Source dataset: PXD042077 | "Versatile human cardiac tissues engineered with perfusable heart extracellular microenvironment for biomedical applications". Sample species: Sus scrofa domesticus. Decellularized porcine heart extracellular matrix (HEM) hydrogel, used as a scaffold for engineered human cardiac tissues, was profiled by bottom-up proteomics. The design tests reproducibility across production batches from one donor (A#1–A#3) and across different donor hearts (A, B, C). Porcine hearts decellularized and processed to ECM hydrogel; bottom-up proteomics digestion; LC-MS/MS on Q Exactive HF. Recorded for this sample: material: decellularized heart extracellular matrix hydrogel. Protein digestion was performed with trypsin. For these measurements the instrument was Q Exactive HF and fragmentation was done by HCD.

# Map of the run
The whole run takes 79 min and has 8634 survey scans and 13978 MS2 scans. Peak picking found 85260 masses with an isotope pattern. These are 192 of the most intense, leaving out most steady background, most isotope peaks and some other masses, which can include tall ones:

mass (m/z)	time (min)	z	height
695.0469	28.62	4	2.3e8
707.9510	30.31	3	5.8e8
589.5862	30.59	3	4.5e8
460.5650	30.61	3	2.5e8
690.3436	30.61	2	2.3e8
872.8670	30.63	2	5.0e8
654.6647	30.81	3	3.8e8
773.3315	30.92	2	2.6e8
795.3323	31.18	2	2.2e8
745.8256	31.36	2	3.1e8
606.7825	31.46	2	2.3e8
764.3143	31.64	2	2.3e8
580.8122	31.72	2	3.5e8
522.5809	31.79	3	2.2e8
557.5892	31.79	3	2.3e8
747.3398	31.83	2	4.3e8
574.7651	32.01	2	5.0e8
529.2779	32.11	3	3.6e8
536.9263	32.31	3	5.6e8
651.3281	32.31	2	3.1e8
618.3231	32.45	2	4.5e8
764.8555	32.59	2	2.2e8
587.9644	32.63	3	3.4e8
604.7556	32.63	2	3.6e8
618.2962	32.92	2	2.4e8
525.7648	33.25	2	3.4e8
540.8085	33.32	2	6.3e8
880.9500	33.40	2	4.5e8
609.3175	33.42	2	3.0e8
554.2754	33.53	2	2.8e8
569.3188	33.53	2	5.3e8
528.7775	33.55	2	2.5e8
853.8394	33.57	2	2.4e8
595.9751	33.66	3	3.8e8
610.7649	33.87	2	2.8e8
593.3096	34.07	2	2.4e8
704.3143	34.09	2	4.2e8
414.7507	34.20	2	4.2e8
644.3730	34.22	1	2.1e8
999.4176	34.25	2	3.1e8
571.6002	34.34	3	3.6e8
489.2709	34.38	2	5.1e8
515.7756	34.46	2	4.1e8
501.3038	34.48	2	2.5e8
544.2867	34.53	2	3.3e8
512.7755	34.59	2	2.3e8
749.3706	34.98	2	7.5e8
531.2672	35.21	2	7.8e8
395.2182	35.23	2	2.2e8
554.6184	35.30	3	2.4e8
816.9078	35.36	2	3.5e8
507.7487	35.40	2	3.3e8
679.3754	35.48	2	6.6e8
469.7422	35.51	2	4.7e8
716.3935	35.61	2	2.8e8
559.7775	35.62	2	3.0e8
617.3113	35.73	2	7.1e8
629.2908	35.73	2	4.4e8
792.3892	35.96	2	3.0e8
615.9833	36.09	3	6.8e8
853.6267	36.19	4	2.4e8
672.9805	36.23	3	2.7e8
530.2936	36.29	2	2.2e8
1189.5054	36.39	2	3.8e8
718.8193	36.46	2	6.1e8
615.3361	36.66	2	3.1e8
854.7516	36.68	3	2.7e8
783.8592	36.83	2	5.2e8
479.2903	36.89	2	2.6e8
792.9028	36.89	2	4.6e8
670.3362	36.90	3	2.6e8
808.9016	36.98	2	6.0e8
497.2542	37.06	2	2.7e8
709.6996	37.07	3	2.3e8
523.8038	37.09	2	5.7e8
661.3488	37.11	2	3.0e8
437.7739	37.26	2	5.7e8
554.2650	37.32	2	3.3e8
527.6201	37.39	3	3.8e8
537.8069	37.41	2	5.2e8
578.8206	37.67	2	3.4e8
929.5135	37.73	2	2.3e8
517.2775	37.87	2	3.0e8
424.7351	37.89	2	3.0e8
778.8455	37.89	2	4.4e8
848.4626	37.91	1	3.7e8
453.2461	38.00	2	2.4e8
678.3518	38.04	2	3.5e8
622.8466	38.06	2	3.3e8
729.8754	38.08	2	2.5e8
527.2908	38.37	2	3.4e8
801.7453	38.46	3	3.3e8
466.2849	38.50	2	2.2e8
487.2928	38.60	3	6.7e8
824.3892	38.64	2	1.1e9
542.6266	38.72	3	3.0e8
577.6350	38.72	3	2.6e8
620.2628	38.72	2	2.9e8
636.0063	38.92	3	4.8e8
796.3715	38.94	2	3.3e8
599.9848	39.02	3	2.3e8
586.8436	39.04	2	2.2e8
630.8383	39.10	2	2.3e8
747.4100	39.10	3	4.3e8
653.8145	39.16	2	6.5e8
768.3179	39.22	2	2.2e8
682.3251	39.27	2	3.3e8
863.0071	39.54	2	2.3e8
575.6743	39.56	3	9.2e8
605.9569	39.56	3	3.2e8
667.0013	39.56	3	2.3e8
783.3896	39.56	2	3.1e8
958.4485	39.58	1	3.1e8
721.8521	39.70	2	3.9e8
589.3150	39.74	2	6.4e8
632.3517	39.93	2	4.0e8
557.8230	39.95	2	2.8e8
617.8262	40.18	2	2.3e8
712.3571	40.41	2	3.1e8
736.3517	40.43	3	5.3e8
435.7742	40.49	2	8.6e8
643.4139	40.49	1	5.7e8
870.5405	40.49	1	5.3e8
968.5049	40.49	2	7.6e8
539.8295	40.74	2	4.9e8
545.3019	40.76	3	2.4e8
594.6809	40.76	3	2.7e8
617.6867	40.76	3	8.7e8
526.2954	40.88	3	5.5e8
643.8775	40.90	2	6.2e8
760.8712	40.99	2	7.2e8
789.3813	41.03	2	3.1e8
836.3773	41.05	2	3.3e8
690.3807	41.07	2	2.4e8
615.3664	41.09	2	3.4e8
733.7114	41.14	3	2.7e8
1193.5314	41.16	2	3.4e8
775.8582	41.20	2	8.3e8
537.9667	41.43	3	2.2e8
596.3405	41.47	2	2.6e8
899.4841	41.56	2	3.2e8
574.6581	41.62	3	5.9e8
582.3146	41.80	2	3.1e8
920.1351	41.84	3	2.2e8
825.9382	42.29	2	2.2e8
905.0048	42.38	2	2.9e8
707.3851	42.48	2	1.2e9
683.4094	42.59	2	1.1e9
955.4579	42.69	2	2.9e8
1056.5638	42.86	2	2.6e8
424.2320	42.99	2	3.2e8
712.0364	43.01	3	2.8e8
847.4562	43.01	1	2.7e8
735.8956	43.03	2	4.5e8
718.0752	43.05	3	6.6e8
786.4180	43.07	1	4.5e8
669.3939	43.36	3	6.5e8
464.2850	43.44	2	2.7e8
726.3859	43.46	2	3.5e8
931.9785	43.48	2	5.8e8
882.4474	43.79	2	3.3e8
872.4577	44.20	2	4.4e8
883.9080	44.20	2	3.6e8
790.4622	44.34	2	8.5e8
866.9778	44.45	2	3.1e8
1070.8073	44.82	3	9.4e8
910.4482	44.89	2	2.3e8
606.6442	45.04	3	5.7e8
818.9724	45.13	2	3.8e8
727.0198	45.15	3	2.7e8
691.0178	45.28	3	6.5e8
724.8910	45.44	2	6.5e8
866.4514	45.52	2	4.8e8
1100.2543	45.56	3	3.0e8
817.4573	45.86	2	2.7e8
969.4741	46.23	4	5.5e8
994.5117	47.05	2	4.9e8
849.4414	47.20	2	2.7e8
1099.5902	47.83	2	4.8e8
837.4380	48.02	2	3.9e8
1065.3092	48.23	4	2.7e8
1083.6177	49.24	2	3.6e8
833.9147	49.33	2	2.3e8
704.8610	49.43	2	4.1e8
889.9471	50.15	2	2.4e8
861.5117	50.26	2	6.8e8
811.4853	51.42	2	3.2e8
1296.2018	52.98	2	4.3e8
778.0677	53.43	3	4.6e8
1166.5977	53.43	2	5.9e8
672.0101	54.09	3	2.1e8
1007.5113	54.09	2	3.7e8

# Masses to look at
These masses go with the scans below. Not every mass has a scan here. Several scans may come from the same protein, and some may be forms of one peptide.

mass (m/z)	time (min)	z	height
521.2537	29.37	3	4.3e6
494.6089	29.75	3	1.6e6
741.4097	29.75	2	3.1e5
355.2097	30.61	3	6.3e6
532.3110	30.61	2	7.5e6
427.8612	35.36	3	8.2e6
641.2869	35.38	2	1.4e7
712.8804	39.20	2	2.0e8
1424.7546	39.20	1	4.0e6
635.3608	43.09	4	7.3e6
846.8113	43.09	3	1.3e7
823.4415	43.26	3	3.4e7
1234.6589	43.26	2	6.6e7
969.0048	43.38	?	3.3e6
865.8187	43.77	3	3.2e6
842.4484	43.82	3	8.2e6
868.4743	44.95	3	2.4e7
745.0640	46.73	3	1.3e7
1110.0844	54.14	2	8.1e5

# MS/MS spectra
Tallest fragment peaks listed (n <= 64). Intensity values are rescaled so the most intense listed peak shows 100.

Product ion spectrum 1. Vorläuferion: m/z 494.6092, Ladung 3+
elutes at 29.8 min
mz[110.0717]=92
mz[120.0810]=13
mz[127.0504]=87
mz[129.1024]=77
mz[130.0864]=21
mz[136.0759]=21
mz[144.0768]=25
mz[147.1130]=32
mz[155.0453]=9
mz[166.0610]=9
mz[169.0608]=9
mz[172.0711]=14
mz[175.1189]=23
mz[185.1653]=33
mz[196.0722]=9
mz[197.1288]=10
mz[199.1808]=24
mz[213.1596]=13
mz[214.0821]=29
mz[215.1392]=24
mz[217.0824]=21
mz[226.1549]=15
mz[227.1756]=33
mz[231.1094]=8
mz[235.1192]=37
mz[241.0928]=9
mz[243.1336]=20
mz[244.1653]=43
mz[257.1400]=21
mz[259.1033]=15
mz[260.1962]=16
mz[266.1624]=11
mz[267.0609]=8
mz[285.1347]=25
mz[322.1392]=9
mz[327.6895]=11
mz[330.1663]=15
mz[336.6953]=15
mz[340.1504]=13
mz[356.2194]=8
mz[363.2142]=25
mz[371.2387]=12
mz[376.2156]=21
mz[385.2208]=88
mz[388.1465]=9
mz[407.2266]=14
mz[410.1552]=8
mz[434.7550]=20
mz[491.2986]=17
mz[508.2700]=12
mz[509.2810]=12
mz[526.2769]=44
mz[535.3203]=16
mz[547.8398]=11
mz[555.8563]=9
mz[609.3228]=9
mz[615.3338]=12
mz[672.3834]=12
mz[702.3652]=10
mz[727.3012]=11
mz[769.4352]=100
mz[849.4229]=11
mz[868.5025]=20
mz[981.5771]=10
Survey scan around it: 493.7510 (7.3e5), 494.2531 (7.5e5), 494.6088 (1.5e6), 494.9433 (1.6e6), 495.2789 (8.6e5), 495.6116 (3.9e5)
Peptide: (+57.02)-NSEIIVPHKYPK
Match confidence: very likely
Lower-ranked matches: nothing close
From: Titin (A0A8D0P1X1)
Fragment assignments: 769.4352 y6, 110.0717 immonium H, 385.2208 y6 2+, 129.1024 y1-H2O, 526.2769 int PHKY, 244.1653 y2, 235.1192 int PH, 185.1653 int IV-CO, 227.1756 int II, 147.1130 y1, 144.0768 a1, 363.2142 int PHK, 215.1392 int EI-CO, 199.1808 int II-CO, 130.0864 y1-NH3, 136.0759 immonium Y, 217.0824 int SE, 243.1336 int EI, 434.7550 y7 2+, 868.5025 y7, 491.2986 y8 2+, 535.3203 y4, 330.1663 int SEI, 336.6953 y5 2+, 259.1033 b2, 226.1549 y2-H2O, 407.2266 y3, 172.0711 b1, 213.1596 int IV, 672.3834 y5, 547.8398 y9 2+, 266.1624 int HK, 197.1288 int VP, 981.5771 y8, 388.1465 b3, 241.0928 b2-H2O, 231.1094 a2, 356.2194 int EII

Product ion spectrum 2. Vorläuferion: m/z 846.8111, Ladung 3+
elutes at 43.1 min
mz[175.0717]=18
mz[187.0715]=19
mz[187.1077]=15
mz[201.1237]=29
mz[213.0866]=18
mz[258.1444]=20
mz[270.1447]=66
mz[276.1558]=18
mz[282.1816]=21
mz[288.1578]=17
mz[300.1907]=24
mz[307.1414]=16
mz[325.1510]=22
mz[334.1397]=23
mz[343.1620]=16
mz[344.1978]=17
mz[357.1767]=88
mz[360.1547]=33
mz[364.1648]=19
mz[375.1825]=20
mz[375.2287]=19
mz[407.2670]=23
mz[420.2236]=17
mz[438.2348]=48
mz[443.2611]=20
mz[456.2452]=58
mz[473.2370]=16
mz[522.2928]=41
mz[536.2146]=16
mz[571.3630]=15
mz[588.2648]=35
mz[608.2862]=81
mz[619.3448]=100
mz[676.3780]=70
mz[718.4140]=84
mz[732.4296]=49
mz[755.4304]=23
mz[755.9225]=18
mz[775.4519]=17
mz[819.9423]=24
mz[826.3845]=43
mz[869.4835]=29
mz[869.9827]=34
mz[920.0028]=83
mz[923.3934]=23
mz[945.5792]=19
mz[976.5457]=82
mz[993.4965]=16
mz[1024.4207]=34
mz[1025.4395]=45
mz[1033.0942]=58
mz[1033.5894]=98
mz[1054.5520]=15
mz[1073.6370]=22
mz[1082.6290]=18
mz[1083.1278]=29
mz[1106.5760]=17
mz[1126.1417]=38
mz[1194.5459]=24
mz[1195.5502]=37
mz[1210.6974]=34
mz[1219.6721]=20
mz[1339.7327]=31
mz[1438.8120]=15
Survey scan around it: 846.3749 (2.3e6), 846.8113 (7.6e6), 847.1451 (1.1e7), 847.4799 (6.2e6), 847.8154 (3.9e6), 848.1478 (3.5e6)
Peptide: SSISVILTVEAVEHQVKPVFVEK
Match confidence: near certain
Lower-ranked matches: nothing close
From: Titin (A0A8D0P1X1)
Fragment assignments: 1033.5894 y18 2+ 13C, 357.1767 b4-H2O, 718.4140 y6, 920.0028 y16 2+, 976.5457 y17 2+, 270.1447 b3-H2O, 456.2452 b5-H2O, 1033.0942 y18 2+, 522.2928 y4, 1126.1417 y20 2+, 1210.6974 y10, 869.9827 y15 2+ 13C, 1339.7327 y11, 201.1237 int SI, 869.4835 y15 2+, 1083.1278 y19 2+ 13C, 300.1907 int ISV, 819.9423 y14 2+, 755.4304 y13 2+, 1073.6370 y9, 282.1816 int ISV-H2O, 375.1825 b4, 258.1444 y2-H2O, 945.5792 y8, 375.2287 y3, 1082.6290 y19 2+, 175.0717 b2, 276.1558 y2, 344.1978 int PVF, 288.1578 b3, 1438.8120 y12, 187.1077 int SV
Likely also present: EGFYGLTAEDPFGC(+57.02)K [z=2] - 187.0715 b2, 307.1414 y2, 334.1397 b3, 364.1648 y3, 608.2862 y5, 923.3934 y8, 1194.5459 y11

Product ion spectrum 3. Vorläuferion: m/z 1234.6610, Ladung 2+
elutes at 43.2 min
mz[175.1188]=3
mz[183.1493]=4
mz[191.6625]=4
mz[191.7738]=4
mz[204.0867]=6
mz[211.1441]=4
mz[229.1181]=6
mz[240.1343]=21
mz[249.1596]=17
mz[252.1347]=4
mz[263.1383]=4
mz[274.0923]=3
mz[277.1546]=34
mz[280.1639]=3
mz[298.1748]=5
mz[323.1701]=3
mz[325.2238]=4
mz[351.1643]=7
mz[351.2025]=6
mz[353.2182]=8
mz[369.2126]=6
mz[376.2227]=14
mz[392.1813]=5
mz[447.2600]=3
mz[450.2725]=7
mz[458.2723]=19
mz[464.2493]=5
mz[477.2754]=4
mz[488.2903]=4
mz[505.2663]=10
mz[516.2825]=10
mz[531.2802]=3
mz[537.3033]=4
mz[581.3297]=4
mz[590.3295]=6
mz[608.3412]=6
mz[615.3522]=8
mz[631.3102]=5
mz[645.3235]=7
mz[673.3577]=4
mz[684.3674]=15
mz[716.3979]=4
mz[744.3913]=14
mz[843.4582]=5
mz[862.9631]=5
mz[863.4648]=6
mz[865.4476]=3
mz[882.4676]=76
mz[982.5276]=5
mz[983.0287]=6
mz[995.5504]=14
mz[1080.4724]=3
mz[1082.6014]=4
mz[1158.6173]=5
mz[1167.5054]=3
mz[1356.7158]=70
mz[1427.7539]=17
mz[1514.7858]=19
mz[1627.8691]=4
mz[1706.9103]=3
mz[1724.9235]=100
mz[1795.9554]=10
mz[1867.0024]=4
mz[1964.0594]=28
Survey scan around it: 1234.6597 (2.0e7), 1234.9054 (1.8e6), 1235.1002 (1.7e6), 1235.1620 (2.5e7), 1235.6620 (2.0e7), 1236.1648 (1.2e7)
Peptide: LYVEPAAPLSAPTYIPTPEPVSR
Match confidence: near certain
Lower-ranked matches: nothing close
From: Titin (A0A8D0P1X1)
Fragment assignments: 1724.9235 y16, 882.4676 y8, 1356.7158 y12, 277.1546 b2, 1964.0594 y19, 240.1343 int PAA, 1514.7858 y14, 458.2723 y4, 1427.7539 y13, 249.1596 a2, 684.3674 y6, 376.2227 b3, 744.3913 b7, 995.5504 y9, 1795.9554 y17, 505.2663 b4, 353.2182 int AAPL, 450.2725 int PAAPL, 229.1181 int VE, 983.0287 y19 2+ 13C, 369.2126 int APLS, 863.4648 y16 2+ 13C, 1158.6173 y10, 392.1813 int YVE, 298.1748 int PLS, 982.5276 y19 2+, 862.9631 y16 2+, 1627.8691 y15, 716.3979 a7, 1867.0024 y18, 183.1493 int PL-CO, 537.3033 int PAAPLS, 263.1383 int YV, 673.3577 b6, 211.1441 int PL, 865.4476 y8-NH3, 1706.9103 y16-H2O, 280.1639 int PLS-H2O, 175.1188 y1

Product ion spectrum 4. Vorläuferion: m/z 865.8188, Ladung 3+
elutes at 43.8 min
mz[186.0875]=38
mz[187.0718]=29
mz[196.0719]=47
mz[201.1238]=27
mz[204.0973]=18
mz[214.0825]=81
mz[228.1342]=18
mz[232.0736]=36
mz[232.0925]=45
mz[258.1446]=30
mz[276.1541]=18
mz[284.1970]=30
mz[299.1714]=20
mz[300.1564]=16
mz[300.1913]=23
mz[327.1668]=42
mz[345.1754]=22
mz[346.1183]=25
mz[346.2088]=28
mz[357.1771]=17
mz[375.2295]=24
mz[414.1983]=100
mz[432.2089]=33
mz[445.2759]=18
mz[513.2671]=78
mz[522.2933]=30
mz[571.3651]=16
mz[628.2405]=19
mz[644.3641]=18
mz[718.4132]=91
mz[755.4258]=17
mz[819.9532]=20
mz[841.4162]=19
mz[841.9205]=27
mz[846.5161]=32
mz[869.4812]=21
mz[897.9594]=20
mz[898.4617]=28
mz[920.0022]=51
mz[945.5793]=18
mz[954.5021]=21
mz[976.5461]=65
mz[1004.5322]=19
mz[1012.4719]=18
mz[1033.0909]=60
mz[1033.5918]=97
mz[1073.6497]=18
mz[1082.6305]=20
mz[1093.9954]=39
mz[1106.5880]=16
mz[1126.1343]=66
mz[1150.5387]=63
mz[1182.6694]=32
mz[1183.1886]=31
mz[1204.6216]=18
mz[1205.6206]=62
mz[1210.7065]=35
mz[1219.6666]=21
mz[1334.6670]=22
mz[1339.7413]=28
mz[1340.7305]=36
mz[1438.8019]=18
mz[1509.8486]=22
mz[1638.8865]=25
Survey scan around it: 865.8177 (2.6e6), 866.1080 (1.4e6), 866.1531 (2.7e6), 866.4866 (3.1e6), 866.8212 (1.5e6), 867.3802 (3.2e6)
Relative to scan 2, this peptide measures about 57.02 Da heavier. Recurring here: scan 2's y13 2+, y14 2+, y15 2+, y16 2+, y17 2+, y18 2+, y19 2+ and y20 2+. Moved by the same mass: scan 2's b2 to 232.0925, b3 to 345.1754, b4 to 432.2089.
Peptide: (+57.02)-SSISVILTVEAVEHQVKPVFVEK
Match confidence: likely
Lower-ranked matches: nothing close
From: Titin (A0A8D0P1X1), if the peptide is right
Fragment assignments: 414.1983 b4-H2O, 1033.5918 y18 2+ 13C, 718.4132 y6, 214.0825 b2-H2O, 513.2671 b5-H2O, 1126.1343 y20 2+, 976.5461 y17 2+, 1033.0909 y18 2+, 920.0022 y16 2+, 232.0925 b2, 327.1668 b3-H2O, 1210.7065 y10, 432.2089 b4, 1182.6694 y21 2+, 846.5161 y7, 258.1446 y2-H2O, 522.2933 y4, 1339.7413 y11, 201.1238 int SI, 1638.8865 y14, 375.2295 y3, 300.1913 int ISV, 345.1754 b3, 1509.8486 y13, 869.4812 y15 2+, 1082.6305 y19 2+, 819.9532 y14 2+, 644.3641 b6, 228.1342 int QV, 945.5793 y8, 276.1541 y2, 1438.8019 y12, 204.0973 a2, 1073.6497 y9, 755.4258 y13 2+, 300.1564 int VEA

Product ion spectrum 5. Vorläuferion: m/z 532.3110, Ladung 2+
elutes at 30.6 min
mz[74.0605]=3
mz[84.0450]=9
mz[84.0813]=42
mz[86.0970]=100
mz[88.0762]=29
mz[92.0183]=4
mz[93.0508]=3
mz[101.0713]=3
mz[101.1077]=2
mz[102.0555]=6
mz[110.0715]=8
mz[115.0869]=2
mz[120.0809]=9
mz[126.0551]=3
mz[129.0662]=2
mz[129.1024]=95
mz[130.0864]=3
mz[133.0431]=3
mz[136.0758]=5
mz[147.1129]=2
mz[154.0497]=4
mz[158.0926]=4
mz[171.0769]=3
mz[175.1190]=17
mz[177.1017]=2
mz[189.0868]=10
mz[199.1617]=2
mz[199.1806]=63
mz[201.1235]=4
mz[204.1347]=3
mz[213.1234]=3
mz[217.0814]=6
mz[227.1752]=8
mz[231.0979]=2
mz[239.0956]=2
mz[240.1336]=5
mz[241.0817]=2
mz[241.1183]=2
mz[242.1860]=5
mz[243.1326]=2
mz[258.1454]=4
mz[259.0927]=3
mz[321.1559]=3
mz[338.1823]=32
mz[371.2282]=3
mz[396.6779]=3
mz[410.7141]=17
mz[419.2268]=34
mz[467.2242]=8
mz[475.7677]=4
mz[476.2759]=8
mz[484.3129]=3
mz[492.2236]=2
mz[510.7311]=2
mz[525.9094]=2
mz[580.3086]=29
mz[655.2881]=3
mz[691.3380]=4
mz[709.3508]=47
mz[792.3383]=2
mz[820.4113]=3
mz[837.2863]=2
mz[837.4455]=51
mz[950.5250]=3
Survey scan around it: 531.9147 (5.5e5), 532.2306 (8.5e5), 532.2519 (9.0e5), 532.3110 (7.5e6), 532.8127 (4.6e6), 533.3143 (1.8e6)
Peptide: LIKEIEYR
Match confidence: near certain
Lower-ranked matches: nothing close
From: Titin (A0A8D0P1X1)
Fragment assignments: 86.0970 immonium L/I, 199.1806 a2, 837.4455 y6, 709.3508 y5, 84.0813 immonium K-NH3, 419.2268 y6 2+, 338.1823 y2, 580.3086 y4, 410.7141 y6-NH3 2+, 175.1190 y1, 84.0450 immonium E-H2O, 227.1752 b2, 467.2242 y3, 102.0555 immonium E, 240.1336 int KE-H2O, 136.0758 immonium Y, 242.1860 int IK, 158.0926 y1-NH3, 691.3380 y5-H2O, 475.7677 y7 2+, 258.1454 int KE, 950.5250 y7, 484.3129 b4, 321.1559 y2-NH3, 371.2282 int IKE, 820.4113 y6-NH3, 243.1326 int EI, 101.1077 immonium K

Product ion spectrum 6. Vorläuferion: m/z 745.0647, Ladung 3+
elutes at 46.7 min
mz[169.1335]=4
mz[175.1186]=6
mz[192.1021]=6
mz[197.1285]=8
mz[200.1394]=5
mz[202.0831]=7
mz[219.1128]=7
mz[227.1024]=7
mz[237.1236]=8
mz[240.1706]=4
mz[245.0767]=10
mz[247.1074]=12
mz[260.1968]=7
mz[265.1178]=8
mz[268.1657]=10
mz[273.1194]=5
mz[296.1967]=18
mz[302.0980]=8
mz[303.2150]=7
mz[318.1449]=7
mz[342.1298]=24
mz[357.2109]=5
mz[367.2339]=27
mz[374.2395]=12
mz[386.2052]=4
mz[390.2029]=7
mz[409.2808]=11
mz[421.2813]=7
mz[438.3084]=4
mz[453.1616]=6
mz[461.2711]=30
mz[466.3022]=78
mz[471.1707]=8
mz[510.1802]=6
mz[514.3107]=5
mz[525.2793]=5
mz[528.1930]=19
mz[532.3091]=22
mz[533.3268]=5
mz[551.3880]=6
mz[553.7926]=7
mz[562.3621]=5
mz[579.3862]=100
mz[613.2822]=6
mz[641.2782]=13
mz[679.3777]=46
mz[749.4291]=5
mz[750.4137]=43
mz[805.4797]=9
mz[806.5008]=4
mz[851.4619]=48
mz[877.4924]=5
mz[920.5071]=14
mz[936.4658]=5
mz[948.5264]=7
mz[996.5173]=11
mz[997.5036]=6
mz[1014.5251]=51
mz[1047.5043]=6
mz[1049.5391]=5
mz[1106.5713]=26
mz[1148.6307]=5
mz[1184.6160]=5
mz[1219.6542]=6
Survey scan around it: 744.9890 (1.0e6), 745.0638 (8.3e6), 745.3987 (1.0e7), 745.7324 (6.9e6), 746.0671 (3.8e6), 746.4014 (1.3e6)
Peptide: (+57.02)-IPVVLPEDEGIYTAFASNIK
Match confidence: likely
Lower-ranked matches: nothing close
From: Titin (A0A8D0P1X1), if the peptide is right
Fragment assignments: 579.3862 b5, 466.3022 b4, 1014.5251 y9, 851.4619 y8, 679.3777 y6, 750.4137 y7, 461.2711 y4, 367.2339 b3, 1106.5713 b10, 342.1298 int PED, 532.3091 y5, 528.1930 int PEDEG, 296.1967 int PVV, 920.5071 b8, 641.2782 int PEDEGI, 247.1074 int YT-H2O, 374.2395 y3, 996.5173 y9-H2O, 409.2808 int PVVL, 268.1657 b2, 245.0767 int ED, 805.4797 b7, 265.1178 int YT, 237.1236 int YT-CO, 197.1285 int PV, 302.0980 int DEG, 471.1707 int PEDE, 202.0831 int SN, 219.1128 int AF, 260.1968 y2, 227.1024 int PE, 1219.6542 b11, 551.3880 a5, 997.5036 y9-NH3, 357.2109 y3-NH3, 273.1194 int ASN, 240.1706 a2, 438.3084 a4, 169.1335 int PV-CO, 386.2052 int ASNI

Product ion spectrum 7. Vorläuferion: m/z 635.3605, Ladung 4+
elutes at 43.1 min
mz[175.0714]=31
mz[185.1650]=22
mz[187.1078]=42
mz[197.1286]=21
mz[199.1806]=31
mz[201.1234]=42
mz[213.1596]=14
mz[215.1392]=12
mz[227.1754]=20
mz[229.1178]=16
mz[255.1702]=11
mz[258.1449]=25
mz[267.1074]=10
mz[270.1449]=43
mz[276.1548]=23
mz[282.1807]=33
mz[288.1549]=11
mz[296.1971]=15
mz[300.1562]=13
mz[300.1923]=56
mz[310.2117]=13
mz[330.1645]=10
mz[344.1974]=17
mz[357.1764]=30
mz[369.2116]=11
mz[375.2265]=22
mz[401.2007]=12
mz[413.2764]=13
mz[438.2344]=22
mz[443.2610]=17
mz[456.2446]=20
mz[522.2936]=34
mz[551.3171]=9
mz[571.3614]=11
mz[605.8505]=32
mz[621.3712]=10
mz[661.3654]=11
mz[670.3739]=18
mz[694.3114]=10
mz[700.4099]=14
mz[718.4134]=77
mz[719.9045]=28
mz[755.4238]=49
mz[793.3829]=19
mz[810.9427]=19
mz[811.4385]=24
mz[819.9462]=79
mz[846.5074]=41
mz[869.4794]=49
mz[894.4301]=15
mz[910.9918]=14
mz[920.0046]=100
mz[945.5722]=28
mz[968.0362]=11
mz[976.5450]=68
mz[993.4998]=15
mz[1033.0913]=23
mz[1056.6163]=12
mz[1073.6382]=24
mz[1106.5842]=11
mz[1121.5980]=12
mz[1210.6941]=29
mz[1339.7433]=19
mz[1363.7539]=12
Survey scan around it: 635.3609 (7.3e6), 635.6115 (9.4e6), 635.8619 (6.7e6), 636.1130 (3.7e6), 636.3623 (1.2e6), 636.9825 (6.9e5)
Same neutral mass as scan 2, in a different charge state and at about the same time. Recurring here: scan 2's y10, y11, y13 2+, y14 2+, y15 2+, y16 2+, y17 2+ and y18 2+.
Peptide: SSISVILTVEAVEHQVKPVFVEK
Match confidence: near certain
Lower-ranked matches: nothing close
From: Titin (A0A8D0P1X1)
Fragment assignments: 920.0046 y16 2+, 819.9462 y14 2+, 718.4134 y6, 976.5450 y17 2+, 300.1923 int ISV, 755.4238 y13 2+, 869.4794 y15 2+, 270.1449 b3-H2O, 187.1078 int SV, 201.1234 int SI, 846.5074 y7, 522.2936 y4, 282.1807 int ISV-H2O, 605.8505 y10 2+, 199.1806 int IL-CO, 175.0714 b2, 357.1764 b4-H2O, 1210.6941 y10, 945.5722 y8, 719.9045 y12 2+, 258.1449 y2-H2O, 1073.6382 y9, 811.4385 y14-NH3 2+, 1033.0913 y18 2+, 276.1548 y2, 375.2265 y3, 185.1650 int VI-CO, 197.1286 int PV, 227.1754 int IL, 456.2446 b5-H2O, 810.9427 y14-H2O 2+, 1339.7433 y11, 670.3739 y11 2+, 344.1974 int PVF, 229.1178 int VE, 213.1596 int VI, 700.4099 y6-H2O, 413.2764 int ISVI, 300.1562 int VEA, 401.2007 int TVEA, 215.1392 int LT, 1056.6163 y9-NH3, 968.0362 y17-NH3 2+, 661.3654 y11-H2O 2+, 288.1549 b3, 267.1074 int EH, 330.1645 int TVE

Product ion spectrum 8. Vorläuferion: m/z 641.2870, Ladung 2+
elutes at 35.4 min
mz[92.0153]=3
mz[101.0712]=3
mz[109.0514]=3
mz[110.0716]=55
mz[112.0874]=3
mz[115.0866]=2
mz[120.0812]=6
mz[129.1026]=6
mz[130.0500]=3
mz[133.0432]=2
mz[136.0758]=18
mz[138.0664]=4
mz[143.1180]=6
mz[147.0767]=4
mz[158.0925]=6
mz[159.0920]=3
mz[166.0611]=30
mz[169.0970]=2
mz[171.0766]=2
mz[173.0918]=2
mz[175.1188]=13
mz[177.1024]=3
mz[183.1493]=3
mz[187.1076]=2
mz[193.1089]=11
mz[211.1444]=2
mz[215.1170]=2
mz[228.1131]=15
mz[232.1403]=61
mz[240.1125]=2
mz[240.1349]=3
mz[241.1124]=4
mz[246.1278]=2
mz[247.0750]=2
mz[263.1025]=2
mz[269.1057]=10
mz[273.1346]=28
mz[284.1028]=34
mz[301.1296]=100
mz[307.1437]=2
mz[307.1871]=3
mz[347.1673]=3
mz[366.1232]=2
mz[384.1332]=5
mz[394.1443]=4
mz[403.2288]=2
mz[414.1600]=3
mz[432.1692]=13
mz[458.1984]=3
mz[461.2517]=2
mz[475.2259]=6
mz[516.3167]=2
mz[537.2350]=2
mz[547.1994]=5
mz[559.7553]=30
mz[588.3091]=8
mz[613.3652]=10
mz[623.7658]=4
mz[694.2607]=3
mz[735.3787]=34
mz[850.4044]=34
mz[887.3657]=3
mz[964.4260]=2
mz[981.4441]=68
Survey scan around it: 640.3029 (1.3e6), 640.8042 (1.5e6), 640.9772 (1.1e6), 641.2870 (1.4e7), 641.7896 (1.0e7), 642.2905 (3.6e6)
Peptide: YHMDFLQDGR
Match confidence: near certain
Lower-ranked matches: nothing close
From: Titin (A0A8D0P1X1)
Fragment assignments: 301.1296 b2, 981.4441 y8, 232.1403 y2, 110.0716 immonium H, 850.4044 y7, 735.3787 y6, 559.7553 y9 2+, 273.1346 a2, 136.0758 immonium Y, 175.1188 y1, 432.1692 b3, 269.1057 int HM, 588.3091 y5, 475.2259 y4, 120.0812 immonium F, 158.0925 y1-NH3, 384.1332 int HMD, 547.1994 b4, 394.1443 int MDF, 241.1124 int HM-CO, 101.0712 immonium Q, 112.0874 immonium R-NH3, 347.1673 y3, 414.1600 b3-H2O, 694.2607 b5, 458.1984 y4-NH3, 247.0750 int MD, 263.1025 int DF, 964.4260 y8-NH3

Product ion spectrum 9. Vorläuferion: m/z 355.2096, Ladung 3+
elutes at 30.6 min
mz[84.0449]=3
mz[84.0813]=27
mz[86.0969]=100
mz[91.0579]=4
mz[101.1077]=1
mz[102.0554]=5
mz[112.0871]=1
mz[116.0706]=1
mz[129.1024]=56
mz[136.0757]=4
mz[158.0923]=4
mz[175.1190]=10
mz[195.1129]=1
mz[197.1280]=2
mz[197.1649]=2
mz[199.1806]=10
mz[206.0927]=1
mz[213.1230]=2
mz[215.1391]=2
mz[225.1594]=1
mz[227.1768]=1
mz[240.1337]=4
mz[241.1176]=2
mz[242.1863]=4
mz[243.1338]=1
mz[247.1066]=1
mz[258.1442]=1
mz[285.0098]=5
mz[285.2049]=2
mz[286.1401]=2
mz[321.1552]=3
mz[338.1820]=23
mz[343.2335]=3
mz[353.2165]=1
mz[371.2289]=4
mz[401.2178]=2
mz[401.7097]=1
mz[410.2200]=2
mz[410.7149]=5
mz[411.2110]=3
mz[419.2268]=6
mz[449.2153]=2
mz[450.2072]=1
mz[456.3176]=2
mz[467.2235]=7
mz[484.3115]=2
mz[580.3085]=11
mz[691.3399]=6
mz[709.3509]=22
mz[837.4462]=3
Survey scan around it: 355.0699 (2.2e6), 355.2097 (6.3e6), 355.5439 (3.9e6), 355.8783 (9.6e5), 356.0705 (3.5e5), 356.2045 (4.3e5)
Same neutral mass as scan 5, in a different charge state and at about the same time. Recurring here: that scan's b4, y1, y2, y3, y4, y5, y6 and y6 2+.
Peptide: LIKEIEYR
Match confidence: near certain
Lower-ranked matches: nothing close
From: Titin (A0A8D0P1X1)
Fragment assignments: 86.0969 immonium L/I, 84.0813 immonium K-NH3, 338.1820 y2, 709.3509 y5, 580.3085 y4, 175.1190 y1, 199.1806 a2, 467.2235 y3, 419.2268 y6 2+, 691.3399 y5-H2O, 410.7149 y6-NH3 2+, 102.0554 immonium E, 136.0757 immonium Y, 158.0923 y1-NH3, 242.1863 int IK, 371.2289 int IKE, 240.1337 int KE-H2O, 321.1552 y2-NH3, 84.0449 immonium E-H2O, 837.4462 y6, 449.2153 y3-H2O, 215.1391 int EI-CO, 484.3115 b4, 410.2200 y6-H2O 2+, 456.3176 a4, 243.1338 int EI, 112.0871 immonium R-NH3, 101.1077 immonium K, 353.2165 int IKE-H2O, 258.1442 int KE, 227.1768 b2

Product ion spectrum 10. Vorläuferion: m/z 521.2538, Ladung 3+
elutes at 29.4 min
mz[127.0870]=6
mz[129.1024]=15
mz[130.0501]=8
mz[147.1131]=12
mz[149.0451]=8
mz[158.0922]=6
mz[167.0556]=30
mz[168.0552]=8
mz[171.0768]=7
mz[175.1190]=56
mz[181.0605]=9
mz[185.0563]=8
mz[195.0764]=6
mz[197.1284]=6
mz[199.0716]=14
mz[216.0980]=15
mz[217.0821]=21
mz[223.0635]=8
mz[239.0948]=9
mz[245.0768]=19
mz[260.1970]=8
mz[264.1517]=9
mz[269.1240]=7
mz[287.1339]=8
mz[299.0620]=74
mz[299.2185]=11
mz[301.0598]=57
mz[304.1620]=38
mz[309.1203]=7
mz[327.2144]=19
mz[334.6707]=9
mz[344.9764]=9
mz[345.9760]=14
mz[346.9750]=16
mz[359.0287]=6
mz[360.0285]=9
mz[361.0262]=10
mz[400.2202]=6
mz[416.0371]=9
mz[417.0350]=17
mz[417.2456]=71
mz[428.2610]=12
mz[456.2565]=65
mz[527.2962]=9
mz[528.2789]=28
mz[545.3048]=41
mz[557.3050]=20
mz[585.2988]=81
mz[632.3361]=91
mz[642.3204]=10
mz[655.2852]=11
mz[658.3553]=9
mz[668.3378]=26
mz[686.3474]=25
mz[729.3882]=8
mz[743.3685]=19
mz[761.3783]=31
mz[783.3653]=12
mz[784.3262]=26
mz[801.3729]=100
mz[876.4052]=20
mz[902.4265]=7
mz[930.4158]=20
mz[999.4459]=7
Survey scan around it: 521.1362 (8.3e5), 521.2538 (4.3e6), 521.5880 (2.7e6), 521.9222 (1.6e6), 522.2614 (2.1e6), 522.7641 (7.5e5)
Peptide: (+57.02)-RLEETDESQLER
Match confidence: likely
Lower-ranked matches: nothing close
From: Titin (A0A8D0P1X1), if the peptide is right
Fragment assignments: 801.3729 b6, 632.3361 y5, 585.2988 b4, 417.2456 y3, 456.2565 b3, 175.1190 y1, 545.3048 y4, 304.1620 y2, 761.3783 y6, 528.2789 y4-NH3, 668.3378 b5-H2O, 686.3474 b5, 217.0821 int TD, 876.4052 y7, 930.4158 b7, 557.3050 a4, 327.2144 b2, 743.3685 y6-H2O, 245.0768 int DE, 216.0980 int SQ, 199.0716 int TD-H2O, 428.2610 a3, 783.3653 b6-H2O, 299.2185 a2, 264.1517 y4-H2O 2+, 334.6707 b5-H2O 2+, 527.2962 y4-H2O, 658.3553 a5, 287.1339 y2-NH3, 999.4459 b8-H2O, 902.4265 a7, 158.0922 y1-NH3, 400.2202 y3-NH3

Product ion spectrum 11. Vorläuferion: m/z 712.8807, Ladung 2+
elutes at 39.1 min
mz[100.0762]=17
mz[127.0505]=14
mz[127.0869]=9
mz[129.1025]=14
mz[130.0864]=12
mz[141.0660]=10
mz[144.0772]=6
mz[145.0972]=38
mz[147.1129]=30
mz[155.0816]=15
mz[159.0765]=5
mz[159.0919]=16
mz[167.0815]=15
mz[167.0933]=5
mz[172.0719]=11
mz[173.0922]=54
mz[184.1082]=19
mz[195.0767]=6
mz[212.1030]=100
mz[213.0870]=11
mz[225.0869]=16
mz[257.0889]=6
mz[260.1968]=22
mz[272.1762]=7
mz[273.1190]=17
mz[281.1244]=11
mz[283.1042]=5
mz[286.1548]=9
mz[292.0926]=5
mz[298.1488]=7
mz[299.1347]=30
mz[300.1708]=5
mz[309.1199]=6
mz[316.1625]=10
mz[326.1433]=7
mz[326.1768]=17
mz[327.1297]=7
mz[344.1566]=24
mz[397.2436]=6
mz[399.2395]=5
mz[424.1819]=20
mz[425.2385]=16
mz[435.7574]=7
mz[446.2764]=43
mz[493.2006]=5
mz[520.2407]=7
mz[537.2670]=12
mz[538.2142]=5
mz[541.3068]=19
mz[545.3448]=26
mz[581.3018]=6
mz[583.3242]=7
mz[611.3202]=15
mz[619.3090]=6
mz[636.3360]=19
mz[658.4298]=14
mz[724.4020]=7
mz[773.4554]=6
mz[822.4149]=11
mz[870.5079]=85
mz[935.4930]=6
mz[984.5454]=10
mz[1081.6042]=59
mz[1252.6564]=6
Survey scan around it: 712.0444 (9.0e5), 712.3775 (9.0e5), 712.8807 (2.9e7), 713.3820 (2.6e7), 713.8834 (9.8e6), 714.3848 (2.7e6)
Peptide: ATGNPNPDIVWLK
Match confidence: near certain
Lower-ranked matches: nothing close
From: Titin (A0A8D0P1X1)
Fragment assignments: 212.1030 b3-H2O, 870.5079 y7, 1081.6042 y9, 173.0922 b2, 446.2764 y3, 145.0972 a2, 147.1129 y1, 545.3448 y4, 344.1566 b4, 260.1968 y2, 424.1819 b5-NH3, 636.3360 int PNPDIV, 541.3068 y9 2+, 273.1190 int TGN, 425.2385 int PDIV, 159.0919 immonium W, 155.0816 b2-H2O, 611.3202 int PDIVW, 129.1025 y1-H2O, 658.4298 y5, 537.2670 int PNPDI, 130.0864 y1-NH3, 213.0870 int PD, 172.0719 int GN, 141.0660 int TG-H2O, 984.5454 y8, 316.1625 a4, 286.1548 int VW, 327.1297 b4-NH3, 272.1762 int WL-CO, 724.4020 int PDIVWL, 326.1433 b4-H2O, 435.7574 y7 2+, 144.0772 int GN-CO, 773.4554 y6, 159.0765 int TG, 399.2395 int IVW, 300.1708 int WL

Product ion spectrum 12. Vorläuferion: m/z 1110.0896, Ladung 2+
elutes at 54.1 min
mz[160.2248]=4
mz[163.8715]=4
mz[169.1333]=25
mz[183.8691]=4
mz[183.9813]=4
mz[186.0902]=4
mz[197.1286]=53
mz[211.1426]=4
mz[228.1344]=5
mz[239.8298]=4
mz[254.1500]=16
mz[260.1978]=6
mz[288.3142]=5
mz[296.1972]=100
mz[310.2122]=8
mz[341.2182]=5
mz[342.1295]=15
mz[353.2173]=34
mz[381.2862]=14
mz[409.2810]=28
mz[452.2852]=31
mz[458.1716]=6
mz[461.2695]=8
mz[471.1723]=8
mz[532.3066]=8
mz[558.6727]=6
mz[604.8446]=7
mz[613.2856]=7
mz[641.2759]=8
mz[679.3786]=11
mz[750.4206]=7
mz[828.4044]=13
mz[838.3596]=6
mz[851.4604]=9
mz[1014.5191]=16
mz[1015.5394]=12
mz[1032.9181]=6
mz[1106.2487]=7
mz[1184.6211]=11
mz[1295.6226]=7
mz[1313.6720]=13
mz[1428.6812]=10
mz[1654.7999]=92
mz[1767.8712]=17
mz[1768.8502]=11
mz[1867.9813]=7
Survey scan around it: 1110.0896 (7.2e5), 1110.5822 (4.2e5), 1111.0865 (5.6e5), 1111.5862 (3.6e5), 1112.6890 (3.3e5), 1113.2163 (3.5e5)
Peptide: (+43.01)-IPVVLPEDEGIYTAFASNIK
Match confidence: likely
Lower-ranked matches: nothing close
From: Titin (A0A8D0P1X1), if the peptide is right
Fragment assignments: 296.1972 int PVV, 1654.7999 y15, 197.1286 int PV, 353.2173 b3, 452.2852 b4, 409.2810 int PVVL, 169.1333 int PV-CO, 1767.8712 y16, 254.1500 b2, 1014.5191 y9, 342.1295 int PED, 1313.6720 y12, 679.3786 y6, 1184.6211 y11, 1428.6812 y13, 851.4604 y8, 471.1723 int PEDE, 310.2122 int VLP, 461.2695 y4, 641.2759 int PEDEGI, 532.3066 y5, 750.4206 y7, 260.1978 y2, 228.1344 int NI, 211.1426 int LP

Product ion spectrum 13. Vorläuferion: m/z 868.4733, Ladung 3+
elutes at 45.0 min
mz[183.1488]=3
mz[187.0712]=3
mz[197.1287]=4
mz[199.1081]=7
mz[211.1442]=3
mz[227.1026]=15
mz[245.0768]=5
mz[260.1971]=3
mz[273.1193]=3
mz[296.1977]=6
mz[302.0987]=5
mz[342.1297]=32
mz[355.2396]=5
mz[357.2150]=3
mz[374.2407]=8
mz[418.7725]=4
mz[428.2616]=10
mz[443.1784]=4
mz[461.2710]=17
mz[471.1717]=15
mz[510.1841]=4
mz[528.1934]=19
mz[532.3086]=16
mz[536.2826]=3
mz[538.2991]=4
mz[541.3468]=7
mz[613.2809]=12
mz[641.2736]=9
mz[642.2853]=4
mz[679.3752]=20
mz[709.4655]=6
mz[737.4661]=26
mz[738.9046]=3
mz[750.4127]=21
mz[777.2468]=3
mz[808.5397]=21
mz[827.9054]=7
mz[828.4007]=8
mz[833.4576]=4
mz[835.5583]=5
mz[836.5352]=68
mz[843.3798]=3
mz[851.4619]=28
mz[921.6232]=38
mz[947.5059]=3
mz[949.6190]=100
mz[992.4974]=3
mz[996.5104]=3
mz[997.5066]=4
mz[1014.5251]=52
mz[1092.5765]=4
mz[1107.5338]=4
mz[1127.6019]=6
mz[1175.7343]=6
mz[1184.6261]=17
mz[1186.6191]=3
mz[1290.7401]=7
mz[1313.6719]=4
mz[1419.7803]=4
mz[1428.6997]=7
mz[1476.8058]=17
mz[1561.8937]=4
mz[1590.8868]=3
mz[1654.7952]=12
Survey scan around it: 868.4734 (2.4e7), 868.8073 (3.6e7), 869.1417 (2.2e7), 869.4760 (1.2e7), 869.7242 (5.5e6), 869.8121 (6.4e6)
Peptide: ASLRIPVVLPEDEGIYTAFASNIK
Match confidence: near certain
Lower-ranked matches: nothing close
From: Titin (A0A8D0P1X1)
Fragment assignments: 949.6190 b9, 836.5352 b8, 1014.5251 y9, 921.6232 a9, 342.1297 int PED, 851.4619 y8, 737.4661 b7, 808.5397 a8, 750.4127 y7, 679.3752 y6, 528.1934 int PEDEG, 1184.6261 y11, 461.2710 y4, 1476.8058 b14, 532.3086 y5, 227.1026 int PE, 471.1717 int PEDE, 1654.7952 y15, 428.2616 b4, 641.2736 int PEDEGI, 374.2407 y3, 828.4007 y15 2+ 13C, 199.1081 int PE-CO, 1290.7401 b12, 541.3468 b5, 1428.6997 y13, 827.9054 y15 2+, 1127.6019 y10, 296.1977 int PVV, 302.0987 int DEG, 245.0768 int ED, 833.4576 y8-H2O, 1313.6719 y12, 197.1287 int PV, 418.7725 b8 2+, 1419.7803 b13, 997.5066 y9-NH3, 260.1971 y2, 996.5104 y9-H2O, 183.1488 int IP-CO, 738.9046 b14 2+, 211.1442 int IP, 357.2150 y3-NH3, 273.1193 int ASN, 187.0712 int EG

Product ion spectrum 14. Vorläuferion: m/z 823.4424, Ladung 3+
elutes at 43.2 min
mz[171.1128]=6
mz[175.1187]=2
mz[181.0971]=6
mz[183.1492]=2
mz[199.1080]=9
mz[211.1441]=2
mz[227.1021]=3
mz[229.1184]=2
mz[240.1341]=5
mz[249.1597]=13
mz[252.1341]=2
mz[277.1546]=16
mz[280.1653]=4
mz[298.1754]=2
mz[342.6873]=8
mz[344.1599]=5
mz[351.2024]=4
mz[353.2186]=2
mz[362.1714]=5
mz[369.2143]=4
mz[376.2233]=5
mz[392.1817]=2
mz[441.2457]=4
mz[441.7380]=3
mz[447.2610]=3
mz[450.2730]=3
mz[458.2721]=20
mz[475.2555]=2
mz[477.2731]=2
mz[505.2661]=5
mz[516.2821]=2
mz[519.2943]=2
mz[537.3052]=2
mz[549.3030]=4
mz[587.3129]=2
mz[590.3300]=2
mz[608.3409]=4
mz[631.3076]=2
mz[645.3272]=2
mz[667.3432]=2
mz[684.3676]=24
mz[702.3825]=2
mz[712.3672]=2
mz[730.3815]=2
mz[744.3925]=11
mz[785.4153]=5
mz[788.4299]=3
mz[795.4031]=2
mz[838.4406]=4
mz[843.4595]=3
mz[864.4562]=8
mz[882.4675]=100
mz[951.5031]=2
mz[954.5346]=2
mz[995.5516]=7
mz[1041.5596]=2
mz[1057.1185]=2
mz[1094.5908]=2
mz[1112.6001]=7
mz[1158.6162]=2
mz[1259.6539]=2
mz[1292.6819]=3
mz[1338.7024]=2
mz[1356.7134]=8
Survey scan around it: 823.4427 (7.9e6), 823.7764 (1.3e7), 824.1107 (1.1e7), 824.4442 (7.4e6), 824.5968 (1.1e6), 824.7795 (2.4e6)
Same neutral mass as scan 3, in a different charge state and at about the same time. The peaks in common include that scan's b7, y1, y4, y6, y8, y9, y10 and y12.
Peptide: LYVEPAAPLSAPTYIPTPEPVSR
Match confidence: near certain
Lower-ranked matches: nothing close
From: Titin (A0A8D0P1X1)
Fragment assignments: 882.4675 y8, 684.3676 y6, 458.2721 y4, 277.1546 b2, 249.1597 a2, 744.3925 b7, 199.1080 int PT, 864.4562 y8-H2O, 1356.7134 y12, 342.6873 y6 2+, 995.5516 y9, 1112.6001 b11, 181.0971 int PT-H2O, 171.1128 int PT-CO, 505.2661 b4, 240.1341 int PAA, 376.2233 b3, 344.1599 int PTY-H2O, 362.1714 int PTY, 785.4153 y7, 280.1653 int PLS-H2O, 369.2143 int APLS, 441.2457 y4-NH3, 450.2730 int PAAPL, 441.7380 y8 2+, 227.1021 int EP, 1292.6819 b13-H2O, 229.1184 int VE, 475.2555 int PTYI, 1158.6162 y10, 537.3052 int PAAPLS, 183.1492 int PL-CO, 175.1187 y1, 298.1754 int PLS, 1338.7024 y12-H2O, 392.1817 int YVE, 1094.5908 b11-H2O, 477.2731 a4, 211.1441 int PL, 1041.5596 b10, 667.3432 y6-NH3, 954.5346 b9, 353.2186 int AAPL, 587.3129 y5, 1259.6539 y11

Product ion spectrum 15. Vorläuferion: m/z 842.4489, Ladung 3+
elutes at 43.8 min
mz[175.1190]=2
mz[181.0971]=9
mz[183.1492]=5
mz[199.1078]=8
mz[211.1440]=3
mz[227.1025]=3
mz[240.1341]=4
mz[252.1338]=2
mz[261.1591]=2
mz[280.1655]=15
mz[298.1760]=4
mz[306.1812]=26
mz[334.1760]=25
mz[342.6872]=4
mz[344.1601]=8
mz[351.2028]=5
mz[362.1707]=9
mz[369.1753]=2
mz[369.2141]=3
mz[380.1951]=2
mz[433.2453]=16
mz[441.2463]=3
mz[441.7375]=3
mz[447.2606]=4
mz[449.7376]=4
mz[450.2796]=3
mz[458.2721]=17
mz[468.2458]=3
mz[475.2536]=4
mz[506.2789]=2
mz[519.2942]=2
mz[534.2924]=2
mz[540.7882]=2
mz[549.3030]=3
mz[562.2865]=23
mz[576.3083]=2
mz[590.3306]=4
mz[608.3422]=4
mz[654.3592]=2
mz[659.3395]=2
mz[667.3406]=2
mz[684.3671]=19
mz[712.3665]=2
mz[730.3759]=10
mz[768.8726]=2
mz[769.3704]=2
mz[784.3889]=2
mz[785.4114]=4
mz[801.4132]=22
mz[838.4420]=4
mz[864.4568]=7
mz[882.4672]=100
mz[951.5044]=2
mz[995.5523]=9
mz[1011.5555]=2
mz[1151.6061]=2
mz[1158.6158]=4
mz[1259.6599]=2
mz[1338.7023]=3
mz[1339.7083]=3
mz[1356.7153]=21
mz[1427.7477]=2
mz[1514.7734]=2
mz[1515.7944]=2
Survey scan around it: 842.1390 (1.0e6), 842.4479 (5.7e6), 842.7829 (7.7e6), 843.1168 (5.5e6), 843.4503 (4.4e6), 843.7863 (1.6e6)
Compared with scan 3, the neutral mass is about 57.02 Da heavier. The peaks in common include scan 3's y4, y6, y8, y9, y10, y12, y13 and y14. Shifted by that mass: scan 3's b2 to 334.1760, b3 to 433.2453, b4 to 562.2865, b6 to 730.3759, b7 to 801.4132.
Peptide: (+57.02)-LYVEPAAPLSAPTYIPTPEPVSR
Match confidence: likely
Lower-ranked matches: nothing close
From: Titin (A0A8D0P1X1), if the peptide is right
Fragment assignments: 882.4672 y8, 306.1812 a2, 334.1760 b2, 562.2865 b4, 801.4132 b7, 1356.7153 y12, 684.3671 y6, 458.2721 y4, 433.2453 b3, 280.1655 int PLS-H2O, 730.3759 b6, 362.1707 int PTY, 995.5523 y9, 181.0971 int PT-H2O, 199.1078 int PT, 344.1601 int PTY-H2O, 864.4568 y8-H2O, 183.1492 int PL-CO, 240.1341 int PAA, 785.4114 y7, 1158.6158 y10, 342.6872 y6 2+, 475.2536 int PTYI, 298.1760 int PLS, 441.2463 y4-NH3, 369.2141 int APLS, 441.7375 y8 2+, 227.1025 int EP, 211.1440 int PL, 1339.7083 y12-H2O 13C, 1338.7023 y12-H2O, 369.1753 int EPAA, 1259.6599 y11, 175.1190 y1, 1151.6061 b11-H2O, 712.3665 b6-H2O, 667.3406 y6-NH3, 1514.7734 y14, 659.3395 b5, 1011.5555 b9, 534.2924 a4, 1427.7477 y13

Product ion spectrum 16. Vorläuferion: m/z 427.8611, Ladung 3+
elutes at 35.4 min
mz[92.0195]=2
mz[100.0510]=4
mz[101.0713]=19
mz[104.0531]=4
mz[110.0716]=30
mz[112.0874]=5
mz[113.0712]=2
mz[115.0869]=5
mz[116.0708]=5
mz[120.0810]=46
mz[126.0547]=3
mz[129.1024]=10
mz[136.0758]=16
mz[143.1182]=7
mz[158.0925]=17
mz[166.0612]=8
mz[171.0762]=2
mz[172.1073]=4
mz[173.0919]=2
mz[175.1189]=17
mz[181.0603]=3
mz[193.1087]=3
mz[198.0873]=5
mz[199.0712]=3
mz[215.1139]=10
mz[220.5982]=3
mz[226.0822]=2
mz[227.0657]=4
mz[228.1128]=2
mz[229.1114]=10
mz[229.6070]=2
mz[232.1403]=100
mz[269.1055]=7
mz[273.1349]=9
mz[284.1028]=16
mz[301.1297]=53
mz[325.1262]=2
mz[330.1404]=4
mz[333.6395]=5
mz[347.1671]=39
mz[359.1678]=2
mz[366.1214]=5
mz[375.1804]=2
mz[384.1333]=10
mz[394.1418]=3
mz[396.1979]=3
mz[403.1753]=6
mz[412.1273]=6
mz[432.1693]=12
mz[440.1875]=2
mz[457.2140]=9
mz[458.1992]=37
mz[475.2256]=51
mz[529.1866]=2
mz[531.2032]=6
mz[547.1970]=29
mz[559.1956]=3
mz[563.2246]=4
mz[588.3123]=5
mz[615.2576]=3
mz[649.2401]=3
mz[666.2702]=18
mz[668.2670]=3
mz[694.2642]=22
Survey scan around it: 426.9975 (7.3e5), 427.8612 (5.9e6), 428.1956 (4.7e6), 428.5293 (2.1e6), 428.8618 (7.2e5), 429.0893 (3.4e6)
The same neutral mass as scan 8, at another charge and at about the same time. The peaks in common include that scan's b3, b4, b5, y1, y2, y3, y4 and y5.
Peptide: YHMDFLQDGR
Match confidence: near certain
Lower-ranked matches: nothing close
From: Titin (A0A8D0P1X1)
Fragment assignments: 232.1403 y2, 301.1297 b2, 475.2256 y4, 120.0810 immonium F, 347.1671 y3, 458.1992 y4-NH3, 110.0716 immonium H, 547.1970 b4, 694.2642 b5, 101.0713 immonium Q, 666.2702 a5, 158.0925 y1-NH3, 175.1189 y1, 136.0758 immonium Y, 432.1693 b3, 384.1333 int HMD, 229.1114 y4-H2O 2+, 215.1139 y2-NH3, 273.1349 a2, 457.2140 y4-H2O, 269.1055 int HM, 531.2032 int HMDF, 112.0874 immonium R-NH3, 588.3123 y5, 330.1404 y3-NH3, 104.0531 immonium M, 394.1418 int MDF, 529.1866 b4-H2O

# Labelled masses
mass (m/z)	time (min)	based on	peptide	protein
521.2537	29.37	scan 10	(+57.02)-RLEETDESQLER (uncertain)	Titin (A0A8D0P1X1), if the peptide is right
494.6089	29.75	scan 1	(+57.02)-NSEIIVPHKYPK	Titin (A0A8D0P1X1)
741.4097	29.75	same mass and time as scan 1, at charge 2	(+57.02)-NSEIIVPHKYPK	Titin (A0A8D0P1X1)
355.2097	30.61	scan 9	LIKEIEYR	Titin (A0A8D0P1X1)
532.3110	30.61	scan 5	LIKEIEYR	Titin (A0A8D0P1X1)
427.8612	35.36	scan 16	YHMDFLQDGR	Titin (A0A8D0P1X1)
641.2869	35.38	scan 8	YHMDFLQDGR	Titin (A0A8D0P1X1)
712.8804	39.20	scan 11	ATGNPNPDIVWLK	Titin (A0A8D0P1X1)
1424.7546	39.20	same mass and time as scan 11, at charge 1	ATGNPNPDIVWLK	Titin (A0A8D0P1X1)
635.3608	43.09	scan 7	SSISVILTVEAVEHQVKPVFVEK	Titin (A0A8D0P1X1)
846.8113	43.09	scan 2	SSISVILTVEAVEHQVKPVFVEK	Titin (A0A8D0P1X1)
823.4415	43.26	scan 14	LYVEPAAPLSAPTYIPTPEPVSR	Titin (A0A8D0P1X1)
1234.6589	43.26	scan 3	LYVEPAAPLSAPTYIPTPEPVSR	Titin (A0A8D0P1X1)
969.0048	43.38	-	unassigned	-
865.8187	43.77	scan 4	(+57.02)-SSISVILTVEAVEHQVKPVFVEK (uncertain)	Titin (A0A8D0P1X1), if the peptide is right
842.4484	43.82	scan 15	(+57.02)-LYVEPAAPLSAPTYIPTPEPVSR (uncertain)	Titin (A0A8D0P1X1), if the peptide is right
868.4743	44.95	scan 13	ASLRIPVVLPEDEGIYTAFASNIK	Titin (A0A8D0P1X1)
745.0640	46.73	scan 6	(+57.02)-IPVVLPEDEGIYTAFASNIK (uncertain)	Titin (A0A8D0P1X1), if the peptide is right
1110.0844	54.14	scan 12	(+43.01)-IPVVLPEDEGIYTAFASNIK (uncertain)	Titin (A0A8D0P1X1), if the peptide is right

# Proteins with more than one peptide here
- Scans 1, 2, 3, 5, 7, 8, 9, 11, 13, 14 and 16: 7 peptides of Titin (A0A8D0P1X1). These scans cover residues 1209-1216, 1292-1325, 1334-1356, 1489-1511 and 1529-1553 of its 27034 residues. Scans 4, 6, 10, 12 and 15 may belong here too.